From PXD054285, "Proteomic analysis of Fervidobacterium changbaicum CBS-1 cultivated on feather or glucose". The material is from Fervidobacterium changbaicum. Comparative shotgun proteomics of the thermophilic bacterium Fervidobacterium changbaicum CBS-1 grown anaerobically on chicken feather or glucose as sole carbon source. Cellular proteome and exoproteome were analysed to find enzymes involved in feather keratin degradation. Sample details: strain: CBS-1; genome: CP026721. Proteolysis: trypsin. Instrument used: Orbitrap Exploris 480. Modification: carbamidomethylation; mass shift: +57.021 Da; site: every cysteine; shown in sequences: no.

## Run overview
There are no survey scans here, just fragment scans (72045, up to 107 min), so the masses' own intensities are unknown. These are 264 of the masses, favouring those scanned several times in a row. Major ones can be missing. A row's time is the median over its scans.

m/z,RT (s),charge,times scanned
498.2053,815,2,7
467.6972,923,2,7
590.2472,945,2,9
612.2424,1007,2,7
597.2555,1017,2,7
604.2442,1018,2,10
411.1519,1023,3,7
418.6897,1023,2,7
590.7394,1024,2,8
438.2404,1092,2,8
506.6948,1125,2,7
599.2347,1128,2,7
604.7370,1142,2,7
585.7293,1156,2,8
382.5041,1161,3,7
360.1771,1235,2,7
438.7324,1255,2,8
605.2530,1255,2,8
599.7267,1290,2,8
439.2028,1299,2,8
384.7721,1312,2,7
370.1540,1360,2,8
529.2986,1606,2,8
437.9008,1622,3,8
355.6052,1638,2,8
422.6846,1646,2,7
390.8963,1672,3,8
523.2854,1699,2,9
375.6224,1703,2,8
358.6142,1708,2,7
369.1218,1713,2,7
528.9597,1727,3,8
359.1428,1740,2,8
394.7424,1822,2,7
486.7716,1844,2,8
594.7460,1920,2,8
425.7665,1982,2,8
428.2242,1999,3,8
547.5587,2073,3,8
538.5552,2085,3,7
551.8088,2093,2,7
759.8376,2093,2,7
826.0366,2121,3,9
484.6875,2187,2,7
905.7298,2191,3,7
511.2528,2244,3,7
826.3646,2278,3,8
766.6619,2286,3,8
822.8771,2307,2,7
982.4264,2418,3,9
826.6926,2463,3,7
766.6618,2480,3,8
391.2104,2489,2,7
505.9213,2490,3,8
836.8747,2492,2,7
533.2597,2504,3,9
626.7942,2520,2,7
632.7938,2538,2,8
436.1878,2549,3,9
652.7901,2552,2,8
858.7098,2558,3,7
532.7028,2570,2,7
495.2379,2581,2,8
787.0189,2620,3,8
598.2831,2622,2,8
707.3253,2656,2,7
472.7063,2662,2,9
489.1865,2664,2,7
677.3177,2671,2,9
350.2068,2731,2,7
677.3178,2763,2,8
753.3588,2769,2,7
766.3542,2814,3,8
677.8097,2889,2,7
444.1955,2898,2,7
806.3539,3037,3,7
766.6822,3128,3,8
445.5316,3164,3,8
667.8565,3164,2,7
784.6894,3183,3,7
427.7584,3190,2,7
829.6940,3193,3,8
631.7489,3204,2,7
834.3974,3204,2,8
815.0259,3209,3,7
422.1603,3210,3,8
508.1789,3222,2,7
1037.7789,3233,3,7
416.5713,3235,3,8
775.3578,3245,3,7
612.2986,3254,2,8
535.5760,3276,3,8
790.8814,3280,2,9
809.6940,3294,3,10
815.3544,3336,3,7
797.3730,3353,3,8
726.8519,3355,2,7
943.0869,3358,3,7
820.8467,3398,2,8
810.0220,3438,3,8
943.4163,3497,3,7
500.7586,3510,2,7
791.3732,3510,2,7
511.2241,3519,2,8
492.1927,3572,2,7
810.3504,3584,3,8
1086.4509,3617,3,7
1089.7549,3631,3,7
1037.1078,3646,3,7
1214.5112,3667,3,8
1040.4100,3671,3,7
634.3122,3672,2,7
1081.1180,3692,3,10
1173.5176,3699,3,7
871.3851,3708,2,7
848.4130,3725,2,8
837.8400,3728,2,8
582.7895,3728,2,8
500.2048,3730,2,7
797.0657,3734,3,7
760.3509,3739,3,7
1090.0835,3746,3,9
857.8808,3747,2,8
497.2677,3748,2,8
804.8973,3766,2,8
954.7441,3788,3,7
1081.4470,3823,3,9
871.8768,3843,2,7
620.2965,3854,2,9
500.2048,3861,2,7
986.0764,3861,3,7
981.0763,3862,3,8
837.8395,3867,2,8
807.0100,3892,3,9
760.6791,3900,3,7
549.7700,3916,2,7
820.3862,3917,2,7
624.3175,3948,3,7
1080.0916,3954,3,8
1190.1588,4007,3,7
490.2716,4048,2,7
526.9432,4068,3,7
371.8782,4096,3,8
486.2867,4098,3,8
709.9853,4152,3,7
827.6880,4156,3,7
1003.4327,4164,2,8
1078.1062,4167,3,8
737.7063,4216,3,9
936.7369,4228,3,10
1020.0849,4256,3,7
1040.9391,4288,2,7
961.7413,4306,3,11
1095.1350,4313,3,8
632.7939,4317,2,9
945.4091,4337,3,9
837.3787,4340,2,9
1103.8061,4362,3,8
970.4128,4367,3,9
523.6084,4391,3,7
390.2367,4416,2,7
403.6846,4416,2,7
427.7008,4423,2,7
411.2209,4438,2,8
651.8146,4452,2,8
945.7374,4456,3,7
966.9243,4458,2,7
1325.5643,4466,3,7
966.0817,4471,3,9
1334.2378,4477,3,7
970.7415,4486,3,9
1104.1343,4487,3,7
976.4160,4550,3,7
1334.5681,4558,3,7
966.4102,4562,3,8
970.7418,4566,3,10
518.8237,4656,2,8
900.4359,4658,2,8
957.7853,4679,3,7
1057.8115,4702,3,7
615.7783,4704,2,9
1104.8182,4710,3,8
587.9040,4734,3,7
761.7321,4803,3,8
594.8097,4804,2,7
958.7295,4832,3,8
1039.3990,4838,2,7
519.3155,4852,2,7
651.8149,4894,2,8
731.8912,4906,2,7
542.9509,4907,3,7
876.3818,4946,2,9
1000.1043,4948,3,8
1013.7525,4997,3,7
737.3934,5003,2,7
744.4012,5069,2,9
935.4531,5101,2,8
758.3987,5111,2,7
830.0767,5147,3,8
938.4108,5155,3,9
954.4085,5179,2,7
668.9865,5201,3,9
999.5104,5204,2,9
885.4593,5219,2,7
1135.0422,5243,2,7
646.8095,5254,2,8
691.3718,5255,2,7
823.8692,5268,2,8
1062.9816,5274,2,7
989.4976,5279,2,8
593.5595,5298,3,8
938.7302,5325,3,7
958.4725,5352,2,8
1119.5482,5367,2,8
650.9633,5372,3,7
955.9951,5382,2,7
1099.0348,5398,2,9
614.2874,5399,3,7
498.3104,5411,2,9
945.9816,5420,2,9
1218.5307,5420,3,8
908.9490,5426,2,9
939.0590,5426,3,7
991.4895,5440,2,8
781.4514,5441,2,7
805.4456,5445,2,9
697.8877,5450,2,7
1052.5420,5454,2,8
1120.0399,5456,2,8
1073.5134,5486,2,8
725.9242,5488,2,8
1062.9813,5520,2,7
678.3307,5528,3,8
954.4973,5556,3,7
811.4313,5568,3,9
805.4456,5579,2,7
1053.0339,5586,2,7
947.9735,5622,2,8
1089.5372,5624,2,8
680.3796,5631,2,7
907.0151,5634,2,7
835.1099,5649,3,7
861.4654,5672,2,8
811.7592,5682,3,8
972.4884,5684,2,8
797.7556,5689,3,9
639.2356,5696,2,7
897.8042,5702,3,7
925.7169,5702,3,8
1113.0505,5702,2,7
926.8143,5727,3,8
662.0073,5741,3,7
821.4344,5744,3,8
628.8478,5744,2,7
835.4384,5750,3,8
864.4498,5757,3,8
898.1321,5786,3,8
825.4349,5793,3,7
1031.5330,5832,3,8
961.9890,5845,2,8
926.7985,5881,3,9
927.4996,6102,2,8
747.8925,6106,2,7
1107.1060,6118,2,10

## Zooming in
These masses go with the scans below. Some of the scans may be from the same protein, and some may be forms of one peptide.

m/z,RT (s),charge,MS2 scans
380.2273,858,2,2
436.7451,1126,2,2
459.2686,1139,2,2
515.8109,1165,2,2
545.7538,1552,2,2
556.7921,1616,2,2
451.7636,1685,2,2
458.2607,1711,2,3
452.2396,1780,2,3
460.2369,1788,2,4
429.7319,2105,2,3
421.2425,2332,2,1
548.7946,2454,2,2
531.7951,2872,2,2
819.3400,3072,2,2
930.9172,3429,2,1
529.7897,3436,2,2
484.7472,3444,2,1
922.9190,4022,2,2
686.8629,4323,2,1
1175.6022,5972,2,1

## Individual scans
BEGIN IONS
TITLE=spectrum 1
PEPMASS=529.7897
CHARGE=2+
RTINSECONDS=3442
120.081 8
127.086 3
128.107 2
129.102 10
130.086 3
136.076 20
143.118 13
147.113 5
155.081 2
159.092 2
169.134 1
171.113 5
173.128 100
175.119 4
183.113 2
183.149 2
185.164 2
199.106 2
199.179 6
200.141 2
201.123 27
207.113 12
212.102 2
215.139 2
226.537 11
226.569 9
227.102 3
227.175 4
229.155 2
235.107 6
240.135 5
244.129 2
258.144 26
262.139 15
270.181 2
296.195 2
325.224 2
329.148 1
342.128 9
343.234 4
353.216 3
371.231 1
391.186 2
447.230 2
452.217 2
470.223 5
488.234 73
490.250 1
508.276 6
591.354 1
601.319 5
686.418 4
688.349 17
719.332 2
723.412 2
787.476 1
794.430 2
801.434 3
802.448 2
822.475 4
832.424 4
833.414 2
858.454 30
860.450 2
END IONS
Ranked matches:
- SLGISIPEDK, 99%
Labelled peaks:
147.11 → y1
262.14 → y2
391.19 → y3
488.23 → y4
601.32 → y5
688.35 → y6
801.43 → y7
858.45 → y8
201.12 → b2
258.14 → b3
371.23 → b4
129.10 → y1-H2O
130.09 → y1-NH3
244.13 → y2-H2O
470.22 → y4-H2O
183.11 → b2-H2O
240.14 → b3-H2O
353.22 → b4-H2O
173.13 → a2
343.23 → a4
143.12 → LG-CO internal
171.11 → LG internal
199.11 → PE-CO internal
227.10 → PE internal
342.13 → PED internal

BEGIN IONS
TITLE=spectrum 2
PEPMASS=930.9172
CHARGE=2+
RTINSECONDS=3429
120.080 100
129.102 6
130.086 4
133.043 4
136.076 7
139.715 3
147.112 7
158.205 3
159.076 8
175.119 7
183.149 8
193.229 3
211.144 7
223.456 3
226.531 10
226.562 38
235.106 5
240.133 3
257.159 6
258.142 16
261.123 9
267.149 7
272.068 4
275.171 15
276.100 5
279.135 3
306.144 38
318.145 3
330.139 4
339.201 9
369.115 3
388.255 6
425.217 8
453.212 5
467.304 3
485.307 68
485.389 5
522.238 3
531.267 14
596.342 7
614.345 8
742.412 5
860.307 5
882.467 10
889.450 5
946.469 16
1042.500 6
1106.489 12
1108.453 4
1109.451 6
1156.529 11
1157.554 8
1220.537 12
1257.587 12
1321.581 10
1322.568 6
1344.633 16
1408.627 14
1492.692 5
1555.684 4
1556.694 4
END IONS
Ranked matches:
- TGFFSTNCGM[+15.9949]QEPLQK, 99%
Labelled peaks:
147.11 → y1
275.17 → y2
388.26 → y3
485.31 → y4
614.35 → y5
742.41 → y6
889.45 → y7
946.47 → y8
1106.49 → y9
1220.54 → y10
1321.58 → y11
1408.63 → y12
1555.68 → y13
159.08 → b2
306.14 → b3
453.21 → b4
129.10 → y1-H2O
130.09 → y1-NH3
257.16 → y2-H2O
258.14 → y2-NH3
596.34 → y5-H2O
882.47 → y8-CH4SO
1042.50 → y9-CH4SO
1257.59 → y11-CH4SO
522.24 → b5-H2O
425.22 → a4
183.15 → PL-CO internal
211.14 → PL internal
235.11 → FS internal
276.10 → M[+15.9949]Q internal
339.20 → PLQ internal
120.08 → immonium F
133.04 → immonium C(cam)
1556.69 → y13 iso1

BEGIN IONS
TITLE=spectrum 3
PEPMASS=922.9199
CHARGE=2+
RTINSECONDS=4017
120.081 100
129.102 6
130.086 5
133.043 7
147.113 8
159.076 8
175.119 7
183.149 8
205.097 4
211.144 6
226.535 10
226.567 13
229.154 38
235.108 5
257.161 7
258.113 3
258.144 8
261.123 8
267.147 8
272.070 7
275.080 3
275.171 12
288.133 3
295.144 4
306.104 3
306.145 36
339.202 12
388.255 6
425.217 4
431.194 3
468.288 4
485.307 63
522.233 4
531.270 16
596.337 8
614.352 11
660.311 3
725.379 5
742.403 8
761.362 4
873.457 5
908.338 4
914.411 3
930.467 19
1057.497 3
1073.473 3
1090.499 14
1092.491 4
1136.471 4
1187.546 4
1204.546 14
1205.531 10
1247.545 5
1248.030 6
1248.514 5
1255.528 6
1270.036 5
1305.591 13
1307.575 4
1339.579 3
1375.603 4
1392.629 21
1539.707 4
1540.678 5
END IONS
Against scan 2, the neutral mass is about 15.99 Da lighter. Recurring here: that scan's b2, b3, y1, y2, y3, y4, y5 and y6. Moved by the same mass: that scan's y7 to 873.46, y8 to 930.47, y9 to 1090.50, y10 to 1204.55, y11 to 1305.59.
Ranked matches:
- TGFFSTNCGMQEPLQK, 99%
Labelled peaks:
147.11 → y1
275.17 → y2
388.26 → y3
485.31 → y4
614.35 → y5
742.40 → y6
873.46 → y7
930.47 → y8
1090.50 → y9
1204.55 → y10
1305.59 → y11
1392.63 → y12
1539.71 → y13
159.08 → b2
306.15 → b3
129.10 → y1-H2O
130.09 → y1-NH3
257.16 → y2-H2O
258.14 → y2-NH3
468.29 → y4-NH3
596.34 → y5-H2O
725.38 → y6-NH3
1073.47 → y9-NH3
1375.60 → y12-NH3
288.13 → b3-H2O
522.23 → b5-H2O
914.41 → prec-NH3^2
183.15 → PL-CO internal
205.10 → GF internal
211.14 → PL internal
235.11 → FS internal
267.15 → FF-CO internal
275.08 → NC internal
295.14 → FF internal
339.20 → PLQ internal
120.08 → immonium F
133.04 → immonium C(cam)

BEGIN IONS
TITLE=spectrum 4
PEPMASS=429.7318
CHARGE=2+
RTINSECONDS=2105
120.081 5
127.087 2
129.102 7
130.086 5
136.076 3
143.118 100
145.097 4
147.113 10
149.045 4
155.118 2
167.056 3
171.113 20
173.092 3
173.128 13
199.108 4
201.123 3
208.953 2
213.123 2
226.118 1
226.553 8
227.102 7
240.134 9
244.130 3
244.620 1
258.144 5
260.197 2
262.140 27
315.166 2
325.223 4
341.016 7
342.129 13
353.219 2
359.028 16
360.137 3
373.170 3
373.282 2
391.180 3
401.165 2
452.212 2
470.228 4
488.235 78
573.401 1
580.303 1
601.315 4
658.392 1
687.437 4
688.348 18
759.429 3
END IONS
Against scan 1, the neutral mass is about 200.12 Da lighter. Shared peaks include that scan's y1, y2, y3, y4, y5 and y6. Shifted by that mass: that scan's b4 to 171.11 (b2 here).
Ranked matches:
- GISIPEDK, 99%
Labelled peaks:
147.11 → y1
262.14 → y2
391.18 → y3
488.24 → y4
244.62 → y4^2
601.32 → y5
688.35 → y6
171.11 → b2
258.14 → b3
129.10 → y1-H2O
130.09 → y1-NH3
244.13 → y2-H2O
373.17 → y3-H2O
470.23 → y4-H2O
240.13 → b3-H2O
353.22 → b4-H2O
143.12 → a2
173.13 → IS-CO internal
199.11 → PE-CO internal
201.12 → IS internal
227.10 → PE internal
342.13 → PED internal

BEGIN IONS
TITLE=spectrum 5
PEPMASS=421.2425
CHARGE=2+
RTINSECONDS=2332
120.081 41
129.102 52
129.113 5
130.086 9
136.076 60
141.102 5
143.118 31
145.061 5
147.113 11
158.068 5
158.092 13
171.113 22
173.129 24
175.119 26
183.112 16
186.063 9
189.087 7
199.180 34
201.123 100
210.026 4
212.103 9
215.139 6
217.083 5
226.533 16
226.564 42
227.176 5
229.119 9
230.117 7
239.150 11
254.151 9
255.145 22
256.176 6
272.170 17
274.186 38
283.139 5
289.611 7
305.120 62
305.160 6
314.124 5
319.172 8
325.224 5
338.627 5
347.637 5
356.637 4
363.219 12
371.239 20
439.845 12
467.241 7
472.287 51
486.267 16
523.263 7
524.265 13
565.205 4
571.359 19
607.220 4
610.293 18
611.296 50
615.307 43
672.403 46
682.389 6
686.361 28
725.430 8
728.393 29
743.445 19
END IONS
Ranked matches:
- ILEDVPR, 99%
Labelled peaks:
175.12 → y1
272.17 → y2
371.24 → y3
486.27 → y4
615.31 → y5
728.39 → y6
227.18 → b2
158.09 → y1-NH3
255.15 → y2-NH3
199.18 → a2
129.11 → immonium R

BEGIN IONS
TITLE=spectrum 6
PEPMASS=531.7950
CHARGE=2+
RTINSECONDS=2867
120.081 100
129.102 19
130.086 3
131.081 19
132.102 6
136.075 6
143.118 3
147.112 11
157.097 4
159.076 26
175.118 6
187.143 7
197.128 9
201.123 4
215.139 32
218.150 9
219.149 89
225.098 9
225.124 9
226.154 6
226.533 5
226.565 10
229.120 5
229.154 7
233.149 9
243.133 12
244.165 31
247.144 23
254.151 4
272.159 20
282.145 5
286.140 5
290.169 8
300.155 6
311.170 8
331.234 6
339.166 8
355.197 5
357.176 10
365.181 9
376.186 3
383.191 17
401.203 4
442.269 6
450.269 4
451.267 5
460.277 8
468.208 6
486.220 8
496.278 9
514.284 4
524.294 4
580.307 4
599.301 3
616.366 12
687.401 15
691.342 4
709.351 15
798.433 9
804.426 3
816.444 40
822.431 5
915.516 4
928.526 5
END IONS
Ranked matches:
- FVEAGVEIAK, 99%
Labelled peaks:
147.11 → y1
218.15 → y2
331.23 → y3
460.28 → y4
616.37 → y6
687.40 → y7
816.44 → y8
915.52 → y9
247.14 → b2
376.19 → b3
129.10 → y1-H2O
130.09 → y1-NH3
201.12 → y2-NH3
442.27 → y4-H2O
798.43 → y8-H2O
219.15 → a2
157.10 → GV internal
215.14 → EI-CO internal
225.12 → EI-H2O internal
229.12 → VE internal
243.13 → EI internal
282.15 → VEA-H2O internal
286.14 → GVE internal
300.16 → VEA internal
357.18 → VEAG internal
120.08 → immonium F

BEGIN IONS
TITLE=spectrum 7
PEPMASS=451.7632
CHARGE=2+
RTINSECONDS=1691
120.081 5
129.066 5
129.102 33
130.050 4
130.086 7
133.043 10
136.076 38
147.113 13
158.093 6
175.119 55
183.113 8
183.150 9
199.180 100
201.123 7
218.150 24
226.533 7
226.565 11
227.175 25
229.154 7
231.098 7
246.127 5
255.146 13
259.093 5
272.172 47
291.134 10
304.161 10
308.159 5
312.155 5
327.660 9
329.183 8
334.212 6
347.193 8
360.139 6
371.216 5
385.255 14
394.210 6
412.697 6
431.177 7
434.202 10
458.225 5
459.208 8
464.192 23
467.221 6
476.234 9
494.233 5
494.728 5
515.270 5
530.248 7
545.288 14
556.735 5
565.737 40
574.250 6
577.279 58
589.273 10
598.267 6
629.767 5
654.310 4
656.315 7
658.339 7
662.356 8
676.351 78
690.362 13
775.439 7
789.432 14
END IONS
Ranked matches:
- LIVTEEAK, 99%
Labelled peaks:
147.11 → y1
218.15 → y2
347.19 → y3
476.23 → y4
577.28 → y5
676.35 → y6
789.43 → y7
227.18 → b2
129.10 → y1-H2O
130.09 → y1-NH3
201.12 → y2-NH3
329.18 → y3-H2O
458.23 → y4-H2O
459.21 → y4-NH3
658.34 → y6-H2O
199.18 → a2
231.10 → TE internal
259.09 → EE internal
360.14 → TEE internal
431.18 → TEEA internal

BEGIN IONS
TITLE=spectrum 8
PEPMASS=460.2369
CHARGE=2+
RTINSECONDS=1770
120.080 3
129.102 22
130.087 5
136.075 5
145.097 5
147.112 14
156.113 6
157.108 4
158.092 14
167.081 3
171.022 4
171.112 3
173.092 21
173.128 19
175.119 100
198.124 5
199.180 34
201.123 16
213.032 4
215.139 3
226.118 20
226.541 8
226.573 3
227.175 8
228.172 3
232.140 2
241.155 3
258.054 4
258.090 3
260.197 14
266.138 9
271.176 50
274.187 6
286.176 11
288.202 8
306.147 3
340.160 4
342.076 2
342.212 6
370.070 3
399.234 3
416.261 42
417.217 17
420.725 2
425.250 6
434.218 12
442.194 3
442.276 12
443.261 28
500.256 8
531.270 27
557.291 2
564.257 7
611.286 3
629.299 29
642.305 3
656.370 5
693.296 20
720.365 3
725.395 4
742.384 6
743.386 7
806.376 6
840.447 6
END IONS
Ranked matches:
- IIEM[+15.9949]GGAGR, 99%
Labelled peaks:
175.12 → y1
232.14 → y2
417.22 → y5
564.26 → y6
693.30 → y7
806.38 → y8
227.18 → b2
157.11 → y1-H2O
158.09 → y1-NH3
500.26 → y6-CH4SO
629.30 → y7-CH4SO
742.38 → y8-CH4SO
199.18 → a2

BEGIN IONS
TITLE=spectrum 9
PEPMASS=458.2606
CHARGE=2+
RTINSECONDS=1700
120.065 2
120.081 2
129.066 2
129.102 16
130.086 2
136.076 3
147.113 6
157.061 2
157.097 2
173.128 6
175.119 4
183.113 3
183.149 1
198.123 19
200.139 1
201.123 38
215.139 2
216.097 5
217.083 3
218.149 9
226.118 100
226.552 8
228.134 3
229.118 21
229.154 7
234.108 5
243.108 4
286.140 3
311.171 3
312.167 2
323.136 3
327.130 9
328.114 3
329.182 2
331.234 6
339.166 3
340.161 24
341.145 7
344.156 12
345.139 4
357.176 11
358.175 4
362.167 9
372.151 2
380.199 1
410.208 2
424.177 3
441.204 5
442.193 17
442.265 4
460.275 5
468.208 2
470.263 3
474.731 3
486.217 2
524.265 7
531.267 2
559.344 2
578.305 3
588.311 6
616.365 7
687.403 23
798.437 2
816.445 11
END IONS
Relative to scan 6, the neutral mass is about 147.07 Da lighter. Shared peaks include scan 6's y1, y2, y3, y4, y6, y7 and y8. Moved by the same mass: scan 6's b3 to 229.12 (b2 here).
Ranked matches:
- VEAGVEIAK, 99%
Labelled peaks:
147.11 → y1
218.15 → y2
331.23 → y3
460.28 → y4
559.34 → y5
616.37 → y6
687.40 → y7
816.45 → y8
229.12 → b2
357.18 → b4
129.10 → y1-H2O
130.09 → y1-NH3
200.14 → y2-H2O
442.27 → y4-H2O
798.44 → y8-H2O
339.17 → b4-H2O
201.12 → a2
329.18 → a4
228.13 → AGV internal
286.14 → GVE internal

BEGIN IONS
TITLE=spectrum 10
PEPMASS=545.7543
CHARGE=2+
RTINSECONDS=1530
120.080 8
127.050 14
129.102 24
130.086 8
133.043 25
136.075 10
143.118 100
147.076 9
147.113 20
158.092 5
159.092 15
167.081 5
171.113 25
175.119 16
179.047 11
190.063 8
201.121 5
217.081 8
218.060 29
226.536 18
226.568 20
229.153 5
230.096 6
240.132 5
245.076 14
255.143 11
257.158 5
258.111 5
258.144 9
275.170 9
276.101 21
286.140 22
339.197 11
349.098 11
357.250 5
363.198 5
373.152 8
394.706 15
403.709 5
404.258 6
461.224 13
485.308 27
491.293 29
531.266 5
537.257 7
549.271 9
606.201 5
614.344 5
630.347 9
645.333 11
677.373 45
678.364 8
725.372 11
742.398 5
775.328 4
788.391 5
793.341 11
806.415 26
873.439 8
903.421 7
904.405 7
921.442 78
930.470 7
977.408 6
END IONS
Against scan 3, this peptide measures about 754.33 Da lighter. The peaks in common include that scan's y1, y2, y4, y5, y6, y7 and y8.
Ranked matches:
- CGMQEPLQK, 99%
Labelled peaks:
147.11 → y1
275.17 → y2
485.31 → y4
614.34 → y5
742.40 → y6
873.44 → y7
930.47 → y8
218.06 → b2
349.10 → b3
606.20 → b5
129.10 → y1-H2O
130.09 → y1-NH3
257.16 → y2-H2O
258.14 → y2-NH3
725.37 → y6-NH3
363.20 → y6-NH3^2
133.04 → a1
190.06 → a2

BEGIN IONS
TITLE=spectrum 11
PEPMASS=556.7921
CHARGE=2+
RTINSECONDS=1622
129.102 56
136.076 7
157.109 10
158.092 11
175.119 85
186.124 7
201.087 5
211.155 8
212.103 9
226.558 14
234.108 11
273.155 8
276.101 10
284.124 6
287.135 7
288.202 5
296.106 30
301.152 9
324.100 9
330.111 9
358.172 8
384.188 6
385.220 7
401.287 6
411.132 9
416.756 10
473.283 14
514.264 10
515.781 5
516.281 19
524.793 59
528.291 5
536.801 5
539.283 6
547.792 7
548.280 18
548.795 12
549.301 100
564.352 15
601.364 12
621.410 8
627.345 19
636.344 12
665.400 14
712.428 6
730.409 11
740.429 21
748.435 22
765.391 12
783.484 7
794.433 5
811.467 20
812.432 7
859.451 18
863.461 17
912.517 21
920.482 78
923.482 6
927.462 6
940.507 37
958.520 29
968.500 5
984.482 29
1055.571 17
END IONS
Ranked matches:
- KGDM[+15.9949]TYILR, 99%
Labelled peaks:
175.12 → y1
288.20 → y2
401.29 → y3
564.35 → y4
665.40 → y5
812.43 → y6
927.46 → y7
984.48 → y8
186.12 → b2
301.15 → b3
157.11 → y1-H2O
158.09 → y1-NH3
748.44 → y6-CH4SO
863.46 → y7-CH4SO
920.48 → y8-CH4SO
284.12 → b3-NH3
384.19 → b4-CH4SO
273.16 → a3
524.79 → prec-CH4SO^2
547.79 → prec-H2O^2
548.28 → prec-NH3^2
136.08 → immonium Y

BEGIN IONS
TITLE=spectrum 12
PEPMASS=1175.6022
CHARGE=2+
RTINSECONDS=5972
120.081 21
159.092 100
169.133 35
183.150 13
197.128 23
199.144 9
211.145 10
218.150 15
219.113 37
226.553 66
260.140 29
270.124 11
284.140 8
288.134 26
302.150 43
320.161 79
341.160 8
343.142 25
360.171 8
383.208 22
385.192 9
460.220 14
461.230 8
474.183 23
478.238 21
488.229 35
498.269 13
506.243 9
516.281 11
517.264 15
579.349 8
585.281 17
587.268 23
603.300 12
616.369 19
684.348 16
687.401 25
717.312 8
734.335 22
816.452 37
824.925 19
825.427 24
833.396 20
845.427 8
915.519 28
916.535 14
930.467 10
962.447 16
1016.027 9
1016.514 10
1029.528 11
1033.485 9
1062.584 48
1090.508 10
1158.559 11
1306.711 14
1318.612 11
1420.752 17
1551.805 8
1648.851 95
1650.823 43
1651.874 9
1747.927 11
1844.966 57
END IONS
Relative to scan 6, this peptide measures about 1287.61 Da heavier. Recurring here: that scan's y2, y6, y7, y8 and y9. Shifted by that mass: scan 6's y4 to 1747.93 (y16 here).
Ranked matches:
- FATWPVPMNMLFVEAGVEIAK, 99%
Labelled peaks:
218.15 → y2
616.37 → y6
687.40 → y7
816.45 → y8
915.52 → y9
1062.58 → y10
1306.71 → y12
1420.75 → y13
1551.81 → y14
1648.85 → y15
824.93 → y15^2
1747.93 → y16
1844.97 → y17
1016.03 → y18^2
219.11 → b2
320.16 → b3
506.24 → b4
603.30 → b5
930.47 → b8
302.15 → b3-H2O
488.23 → b4-H2O
585.28 → b5-H2O
684.35 → b6-H2O
169.13 → PV-CO internal
197.13 → PV internal
260.14 → TW-CO internal
270.12 → TW-H2O internal
284.14 → WP internal
288.13 → TW internal
343.14 → PMN internal
383.21 → WPV internal
474.18 → PMNM internal
587.27 → PMNML internal
734.34 → PMNMLF internal
120.08 → immonium F
159.09 → immonium W
825.43 → y15^2 iso1

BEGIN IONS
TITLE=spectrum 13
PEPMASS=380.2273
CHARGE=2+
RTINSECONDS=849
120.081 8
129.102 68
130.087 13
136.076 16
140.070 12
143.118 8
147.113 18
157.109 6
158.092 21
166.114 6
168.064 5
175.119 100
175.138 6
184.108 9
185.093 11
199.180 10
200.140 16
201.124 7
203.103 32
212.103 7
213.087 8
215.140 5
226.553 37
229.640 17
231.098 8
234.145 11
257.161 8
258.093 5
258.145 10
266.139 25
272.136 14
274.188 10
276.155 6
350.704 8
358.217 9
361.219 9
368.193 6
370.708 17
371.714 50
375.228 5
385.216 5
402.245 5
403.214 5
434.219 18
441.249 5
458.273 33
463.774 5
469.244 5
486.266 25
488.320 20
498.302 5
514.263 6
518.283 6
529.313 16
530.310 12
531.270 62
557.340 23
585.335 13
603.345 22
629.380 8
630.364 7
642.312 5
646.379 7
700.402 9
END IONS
Ranked matches: none found

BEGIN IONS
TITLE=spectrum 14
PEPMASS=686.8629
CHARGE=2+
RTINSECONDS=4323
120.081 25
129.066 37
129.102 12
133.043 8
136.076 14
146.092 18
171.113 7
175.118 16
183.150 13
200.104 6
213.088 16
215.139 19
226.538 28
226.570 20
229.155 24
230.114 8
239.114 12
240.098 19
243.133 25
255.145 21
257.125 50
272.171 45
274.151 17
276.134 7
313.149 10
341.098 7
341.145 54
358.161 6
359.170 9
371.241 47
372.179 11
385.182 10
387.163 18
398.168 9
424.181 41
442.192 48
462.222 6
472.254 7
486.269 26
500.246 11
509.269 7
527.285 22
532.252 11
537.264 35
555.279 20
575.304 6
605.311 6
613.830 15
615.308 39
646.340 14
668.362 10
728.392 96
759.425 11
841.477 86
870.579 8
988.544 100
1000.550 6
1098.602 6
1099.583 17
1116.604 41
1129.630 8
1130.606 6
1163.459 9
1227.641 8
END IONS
Relative to scan 5, the neutral mass is about 531.24 Da heavier. The peaks in common include that scan's y1, y2, y3, y4, y5 and y6.
Ranked matches:
- GAQQFILEDVPR, 99%
Labelled peaks:
175.12 → y1
272.17 → y2
371.24 → y3
486.27 → y4
615.31 → y5
728.39 → y6
841.48 → y7
988.54 → y8
1116.60 → y9
129.07 → b2
257.13 → b3
385.18 → b4
532.25 → b5
255.15 → y2-NH3
1098.60 → y9-H2O
1099.58 → y9-NH3
1227.64 → y10-NH3
613.83 → y10-H2O^2
239.11 → b3-H2O
240.10 → b3-NH3
200.10 → AQ internal
215.14 → LE-CO internal
243.13 → LE internal
276.13 → QF internal
358.16 → LED internal
120.08 → immonium F

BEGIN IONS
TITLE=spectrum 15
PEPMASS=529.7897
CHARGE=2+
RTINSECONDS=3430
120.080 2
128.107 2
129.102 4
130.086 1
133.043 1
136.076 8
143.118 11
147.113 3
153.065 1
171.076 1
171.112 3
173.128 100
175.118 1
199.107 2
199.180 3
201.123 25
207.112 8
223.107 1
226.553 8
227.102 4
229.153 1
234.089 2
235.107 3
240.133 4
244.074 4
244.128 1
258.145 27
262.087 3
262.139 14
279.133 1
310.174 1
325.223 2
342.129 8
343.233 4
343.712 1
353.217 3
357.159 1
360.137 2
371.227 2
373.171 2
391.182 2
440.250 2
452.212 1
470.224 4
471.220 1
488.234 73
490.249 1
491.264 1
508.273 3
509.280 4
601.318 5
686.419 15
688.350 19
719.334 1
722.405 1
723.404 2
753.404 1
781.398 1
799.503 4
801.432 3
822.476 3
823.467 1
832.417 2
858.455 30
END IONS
The same precursor as scan 1 and at about the same time. Recurring here: scan 1's y1, y2, y3, y4, y5, y6, y7 and y8.
Ranked matches:
- SLGISIPEDK, 99%
Labelled peaks:
147.11 → y1
262.14 → y2
391.18 → y3
488.23 → y4
601.32 → y5
688.35 → y6
801.43 → y7
858.46 → y8
201.12 → b2
258.15 → b3
371.23 → b4
129.10 → y1-H2O
130.09 → y1-NH3
244.13 → y2-H2O
373.17 → y3-H2O
470.22 → y4-H2O
240.13 → b3-H2O
353.22 → b4-H2O
440.25 → b5-H2O
173.13 → a2
343.23 → a4
143.12 → LG-CO internal
171.11 → LG internal
199.11 → PE-CO internal
227.10 → PE internal
342.13 → PED internal

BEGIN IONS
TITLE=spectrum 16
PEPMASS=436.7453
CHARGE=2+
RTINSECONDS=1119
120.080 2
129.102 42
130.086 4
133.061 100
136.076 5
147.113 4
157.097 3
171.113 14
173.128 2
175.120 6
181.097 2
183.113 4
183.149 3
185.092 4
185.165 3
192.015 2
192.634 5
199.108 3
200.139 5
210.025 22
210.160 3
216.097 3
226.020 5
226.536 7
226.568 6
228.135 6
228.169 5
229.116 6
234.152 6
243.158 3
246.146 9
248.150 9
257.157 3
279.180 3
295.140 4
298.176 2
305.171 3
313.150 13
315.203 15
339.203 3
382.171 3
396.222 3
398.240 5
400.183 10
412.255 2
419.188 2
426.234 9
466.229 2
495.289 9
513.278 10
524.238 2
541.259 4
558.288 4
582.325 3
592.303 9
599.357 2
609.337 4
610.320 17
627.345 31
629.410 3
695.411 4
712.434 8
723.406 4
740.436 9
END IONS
Ranked matches:
- KVSPTNLN, 99%
Labelled peaks:
133.06 → y1
246.15 → y2
558.29 → y5
228.17 → b2
315.20 → b3
412.26 → b4
257.16 → b5^2
627.35 → b6
740.44 → b7
228.14 → y2-H2O
229.12 → y2-NH3
541.26 → y5-NH3
210.16 → b2-H2O
298.18 → b3-NH3
495.29 → b5-H2O
248.15 → b5-H2O^2
609.34 → b6-H2O
610.32 → b6-NH3
305.17 → b6-H2O^2
723.41 → b7-NH3
712.43 → a7
157.10 → SP-CO internal
171.11 → PT-CO internal
181.10 → PT-H2O internal
185.09 → SP internal
199.11 → PT internal
216.10 → TN internal
295.14 → PTN-H2O internal
313.15 → PTN internal
400.18 → SPTN internal
426.23 → PTNL internal

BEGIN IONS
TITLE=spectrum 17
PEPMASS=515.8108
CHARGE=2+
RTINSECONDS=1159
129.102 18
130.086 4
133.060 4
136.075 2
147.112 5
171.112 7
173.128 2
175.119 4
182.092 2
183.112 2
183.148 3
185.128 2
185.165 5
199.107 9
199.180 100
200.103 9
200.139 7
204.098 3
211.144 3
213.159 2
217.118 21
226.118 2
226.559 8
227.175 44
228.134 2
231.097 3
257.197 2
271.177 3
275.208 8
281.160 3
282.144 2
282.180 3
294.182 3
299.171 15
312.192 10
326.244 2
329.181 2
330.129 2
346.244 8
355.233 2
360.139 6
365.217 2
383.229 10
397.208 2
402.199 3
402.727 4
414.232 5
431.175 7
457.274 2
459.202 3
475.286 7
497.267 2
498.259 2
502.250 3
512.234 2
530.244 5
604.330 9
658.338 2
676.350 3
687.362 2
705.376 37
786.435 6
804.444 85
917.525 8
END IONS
Relative to scan 7, the neutral mass is about 128.10 Da heavier. The peaks in common include scan 7's b2 and y1. Moved by the same mass: that scan's y2 to 346.24 (y3 here), y3 to 475.29 (y4 here), y4 to 604.33 (y5 here), y5 to 705.38 (y6 here), y6 to 804.44 (y7 here).
Ranked matches:
- LIVTEEAKK, 99%
Labelled peaks:
147.11 → y1
275.21 → y2
346.24 → y3
475.29 → y4
604.33 → y5
705.38 → y6
804.44 → y7
402.73 → y7^2
917.53 → y8
227.18 → b2
326.24 → b3
129.10 → y1-H2O
130.09 → y1-NH3
257.20 → y2-H2O
457.27 → y4-H2O
687.36 → y6-H2O
786.44 → y7-H2O
199.18 → a2
185.17 → IV-CO internal
200.14 → AK internal
213.16 → IV internal
231.10 → TE internal
329.18 → EAK internal
330.13 → EEA internal
360.14 → TEE internal
431.18 → TEEA internal

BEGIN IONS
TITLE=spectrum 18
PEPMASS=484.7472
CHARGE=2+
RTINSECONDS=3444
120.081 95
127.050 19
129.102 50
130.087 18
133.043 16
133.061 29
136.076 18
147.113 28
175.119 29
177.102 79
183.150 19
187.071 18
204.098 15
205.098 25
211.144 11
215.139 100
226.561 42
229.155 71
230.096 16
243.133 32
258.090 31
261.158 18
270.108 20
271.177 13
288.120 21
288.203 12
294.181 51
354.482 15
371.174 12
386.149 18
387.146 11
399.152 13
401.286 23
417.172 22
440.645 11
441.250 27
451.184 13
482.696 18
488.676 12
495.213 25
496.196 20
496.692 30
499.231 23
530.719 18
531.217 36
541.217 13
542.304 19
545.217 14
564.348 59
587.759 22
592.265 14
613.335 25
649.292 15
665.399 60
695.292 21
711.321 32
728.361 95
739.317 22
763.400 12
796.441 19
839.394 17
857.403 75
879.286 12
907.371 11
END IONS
Compared with scan 11, this peptide measures about 144.09 Da lighter. Shared peaks include scan 11's y1, y2, y3, y4 and y5.
Ranked matches:
- GDMTYILR, 90%
Labelled peaks:
175.12 → y1
288.20 → y2
401.29 → y3
564.35 → y4
665.40 → y5
796.44 → y6
271.18 → y2-NH3
136.08 → immonium Y

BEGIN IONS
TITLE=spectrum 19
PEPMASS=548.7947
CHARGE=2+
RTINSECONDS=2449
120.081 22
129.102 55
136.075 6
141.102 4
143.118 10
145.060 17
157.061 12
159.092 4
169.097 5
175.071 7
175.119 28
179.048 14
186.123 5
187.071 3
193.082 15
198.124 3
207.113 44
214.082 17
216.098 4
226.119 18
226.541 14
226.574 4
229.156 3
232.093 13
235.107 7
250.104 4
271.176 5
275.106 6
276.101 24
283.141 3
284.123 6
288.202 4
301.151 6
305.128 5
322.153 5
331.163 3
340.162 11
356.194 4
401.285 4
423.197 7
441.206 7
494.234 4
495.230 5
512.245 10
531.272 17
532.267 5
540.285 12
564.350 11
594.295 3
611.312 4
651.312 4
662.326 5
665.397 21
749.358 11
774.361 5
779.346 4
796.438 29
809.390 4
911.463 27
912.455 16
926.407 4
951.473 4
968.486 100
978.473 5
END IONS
Relative to scan 11, this peptide measures about 15.99 Da lighter. Recurring here: that scan's b2, b3, y1, y2, y3, y4 and y5. Moved by the same mass: that scan's y6 to 796.44, y7 to 911.46, y8 to 968.49.
Ranked matches:
- KGDMTYILR, 99%
Labelled peaks:
175.12 → y1
288.20 → y2
401.29 → y3
564.35 → y4
665.40 → y5
796.44 → y6
911.46 → y7
968.49 → y8
186.12 → b2
301.15 → b3
809.39 → b7
271.18 → y2-NH3
169.10 → b2-NH3
283.14 → b3-H2O
284.12 → b3-NH3
540.29 → prec-NH3^2
136.08 → immonium Y

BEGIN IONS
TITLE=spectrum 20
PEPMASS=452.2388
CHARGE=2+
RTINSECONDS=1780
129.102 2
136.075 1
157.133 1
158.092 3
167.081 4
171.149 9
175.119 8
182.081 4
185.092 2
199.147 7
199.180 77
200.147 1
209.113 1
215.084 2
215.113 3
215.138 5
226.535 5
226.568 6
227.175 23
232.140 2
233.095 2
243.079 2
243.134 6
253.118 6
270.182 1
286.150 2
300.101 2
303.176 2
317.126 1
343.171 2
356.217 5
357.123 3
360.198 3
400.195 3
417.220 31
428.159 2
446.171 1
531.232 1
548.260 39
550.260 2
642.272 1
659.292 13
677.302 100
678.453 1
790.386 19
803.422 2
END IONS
Relative to scan 8, this peptide measures about 16.00 Da lighter. The peaks in common include that scan's b2, y1, y2 and y5. Shifted by that mass: scan 8's y6 to 548.26, y7 to 677.30, y8 to 790.39.
Ranked matches:
- IIEMGGAGR, 99%
Labelled peaks:
175.12 → y1
232.14 → y2
303.18 → y3
360.20 → y4
417.22 → y5
209.11 → y5^2
548.26 → y6
677.30 → y7
790.39 → y8
227.18 → b2
356.22 → b3
158.09 → y1-NH3
215.11 → y2-NH3
286.15 → y3-NH3
343.17 → y4-NH3
400.20 → y5-NH3
531.23 → y6-NH3
659.29 → y7-H2O
199.18 → a2
215.14 → IE-CO internal
243.13 → IE internal
317.13 → MGGA internal

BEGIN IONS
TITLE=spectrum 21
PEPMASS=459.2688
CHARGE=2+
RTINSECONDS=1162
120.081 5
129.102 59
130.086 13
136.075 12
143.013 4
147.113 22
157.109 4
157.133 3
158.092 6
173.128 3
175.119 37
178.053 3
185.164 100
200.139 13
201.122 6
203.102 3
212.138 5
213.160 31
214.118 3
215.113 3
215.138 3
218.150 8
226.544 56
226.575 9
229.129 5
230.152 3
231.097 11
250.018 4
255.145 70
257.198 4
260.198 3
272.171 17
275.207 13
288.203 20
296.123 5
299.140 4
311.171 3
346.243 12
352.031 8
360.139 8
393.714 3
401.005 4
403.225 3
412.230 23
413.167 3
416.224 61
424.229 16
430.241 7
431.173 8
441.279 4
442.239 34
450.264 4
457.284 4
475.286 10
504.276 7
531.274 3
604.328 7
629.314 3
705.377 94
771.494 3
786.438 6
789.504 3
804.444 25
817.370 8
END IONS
Against scan 17, the neutral mass is about 113.08 Da lighter. The peaks in common include scan 17's y1, y2, y3, y4, y5, y6 and y7. Moved by the same mass: scan 17's b3 to 213.16 (b2 here).
Ranked matches:
- IVTEEAKK, 99%
Labelled peaks:
147.11 → y1
275.21 → y2
346.24 → y3
475.29 → y4
604.33 → y5
705.38 → y6
804.44 → y7
213.16 → b2
129.10 → y1-H2O
130.09 → y1-NH3
257.20 → y2-H2O
786.44 → y7-H2O
185.16 → a2
450.26 → prec-H2O^2
360.14 → TEE internal
431.17 → TEEA internal

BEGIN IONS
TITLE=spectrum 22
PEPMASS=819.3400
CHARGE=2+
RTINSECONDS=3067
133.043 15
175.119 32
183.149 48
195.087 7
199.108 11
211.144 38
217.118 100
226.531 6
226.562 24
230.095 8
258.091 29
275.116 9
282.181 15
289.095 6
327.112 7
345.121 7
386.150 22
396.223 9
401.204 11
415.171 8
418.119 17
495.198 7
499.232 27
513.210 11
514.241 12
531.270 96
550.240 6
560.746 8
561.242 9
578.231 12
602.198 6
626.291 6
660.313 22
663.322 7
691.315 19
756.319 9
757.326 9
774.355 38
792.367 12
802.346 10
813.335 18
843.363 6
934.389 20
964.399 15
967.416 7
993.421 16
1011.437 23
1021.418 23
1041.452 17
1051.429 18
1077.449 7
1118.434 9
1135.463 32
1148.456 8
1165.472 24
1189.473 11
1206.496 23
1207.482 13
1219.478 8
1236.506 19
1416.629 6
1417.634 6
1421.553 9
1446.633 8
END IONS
Ranked matches:
- HGGYYLEPCCPSPT, 99%
Labelled peaks:
217.12 → y2
401.20 → y4
561.24 → y5
195.09 → b2
415.17 → b4
578.23 → b5
691.32 → b6
1077.45 → b9
1421.55 → b12
199.11 → y2-H2O
802.35 → b7-H2O
1219.48 → b10-H2O
550.24 → a5
663.32 → a6
133.04 → immonium C(cam)

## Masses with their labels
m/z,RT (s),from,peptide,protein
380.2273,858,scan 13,not assigned,-
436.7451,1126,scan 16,KVSPTNLN,DUF3798 domain-containing protein (A0ABX5QSL4)
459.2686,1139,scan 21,IVTEEAKK,DUF3798 domain-containing protein (A0ABX5QSL4)
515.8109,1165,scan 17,LIVTEEAKK,DUF3798 domain-containing protein (A0ABX5QSL4)
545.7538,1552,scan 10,CGMQEPLQK,DUF3798 domain-containing protein (A0ABX5QSL4)
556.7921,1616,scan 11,KGDM[+15.9949]TYILR,DUF3798 domain-containing protein (A0ABX5QSL4)
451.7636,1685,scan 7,LIVTEEAK,DUF3798 domain-containing protein (A0ABX5QSL4)
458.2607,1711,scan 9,VEAGVEIAK,DUF3798 domain-containing protein (A0ABX5QSL4)
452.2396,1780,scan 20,IIEMGGAGR,DUF3798 domain-containing protein (A0ABX5QSL4)
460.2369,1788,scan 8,IIEM[+15.9949]GGAGR,DUF3798 domain-containing protein (A0ABX5QSL4)
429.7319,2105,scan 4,GISIPEDK,DUF3798 domain-containing protein (A0ABX5QSL4)
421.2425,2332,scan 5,ILEDVPR,DUF3798 domain-containing protein (A0ABX5QSL4)
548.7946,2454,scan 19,KGDMTYILR,DUF3798 domain-containing protein (A0ABX5QSL4)
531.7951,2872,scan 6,FVEAGVEIAK,DUF3798 domain-containing protein (A0ABX5QSL4)
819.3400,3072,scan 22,HGGYYLEPCCPSPT,DUF3798 domain-containing protein (A0ABX5QSL4)
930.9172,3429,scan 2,TGFFSTNCGM[+15.9949]QEPLQK,DUF3798 domain-containing protein (A0ABX5QSL4)
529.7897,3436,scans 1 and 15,SLGISIPEDK,DUF3798 domain-containing protein (A0ABX5QSL4)
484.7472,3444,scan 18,GDMTYILR,DUF3798 domain-containing protein (A0ABX5QSL4)
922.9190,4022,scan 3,TGFFSTNCGMQEPLQK,DUF3798 domain-containing protein (A0ABX5QSL4)
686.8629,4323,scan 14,GAQQFILEDVPR,DUF3798 domain-containing protein (A0ABX5QSL4)
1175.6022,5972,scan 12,FATWPVPMNMLFVEAGVEIAK,DUF3798 domain-containing protein (A0ABX5QSL4)

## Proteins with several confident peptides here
- Scans 1, 2, 3, 4, 5, 6, 7, 8, 9, 10, 11, 12, 14, 15, 16, 17, 18, 19, 20, 21 and 22: 17 peptides of DUF3798 domain-containing protein (CBS1_05965, A0ABX5QSL4). These scans cover residues 201-212, 221-236, 241-254, 260-278, 284-313, 319-326 and 330-338 of its 371 residues.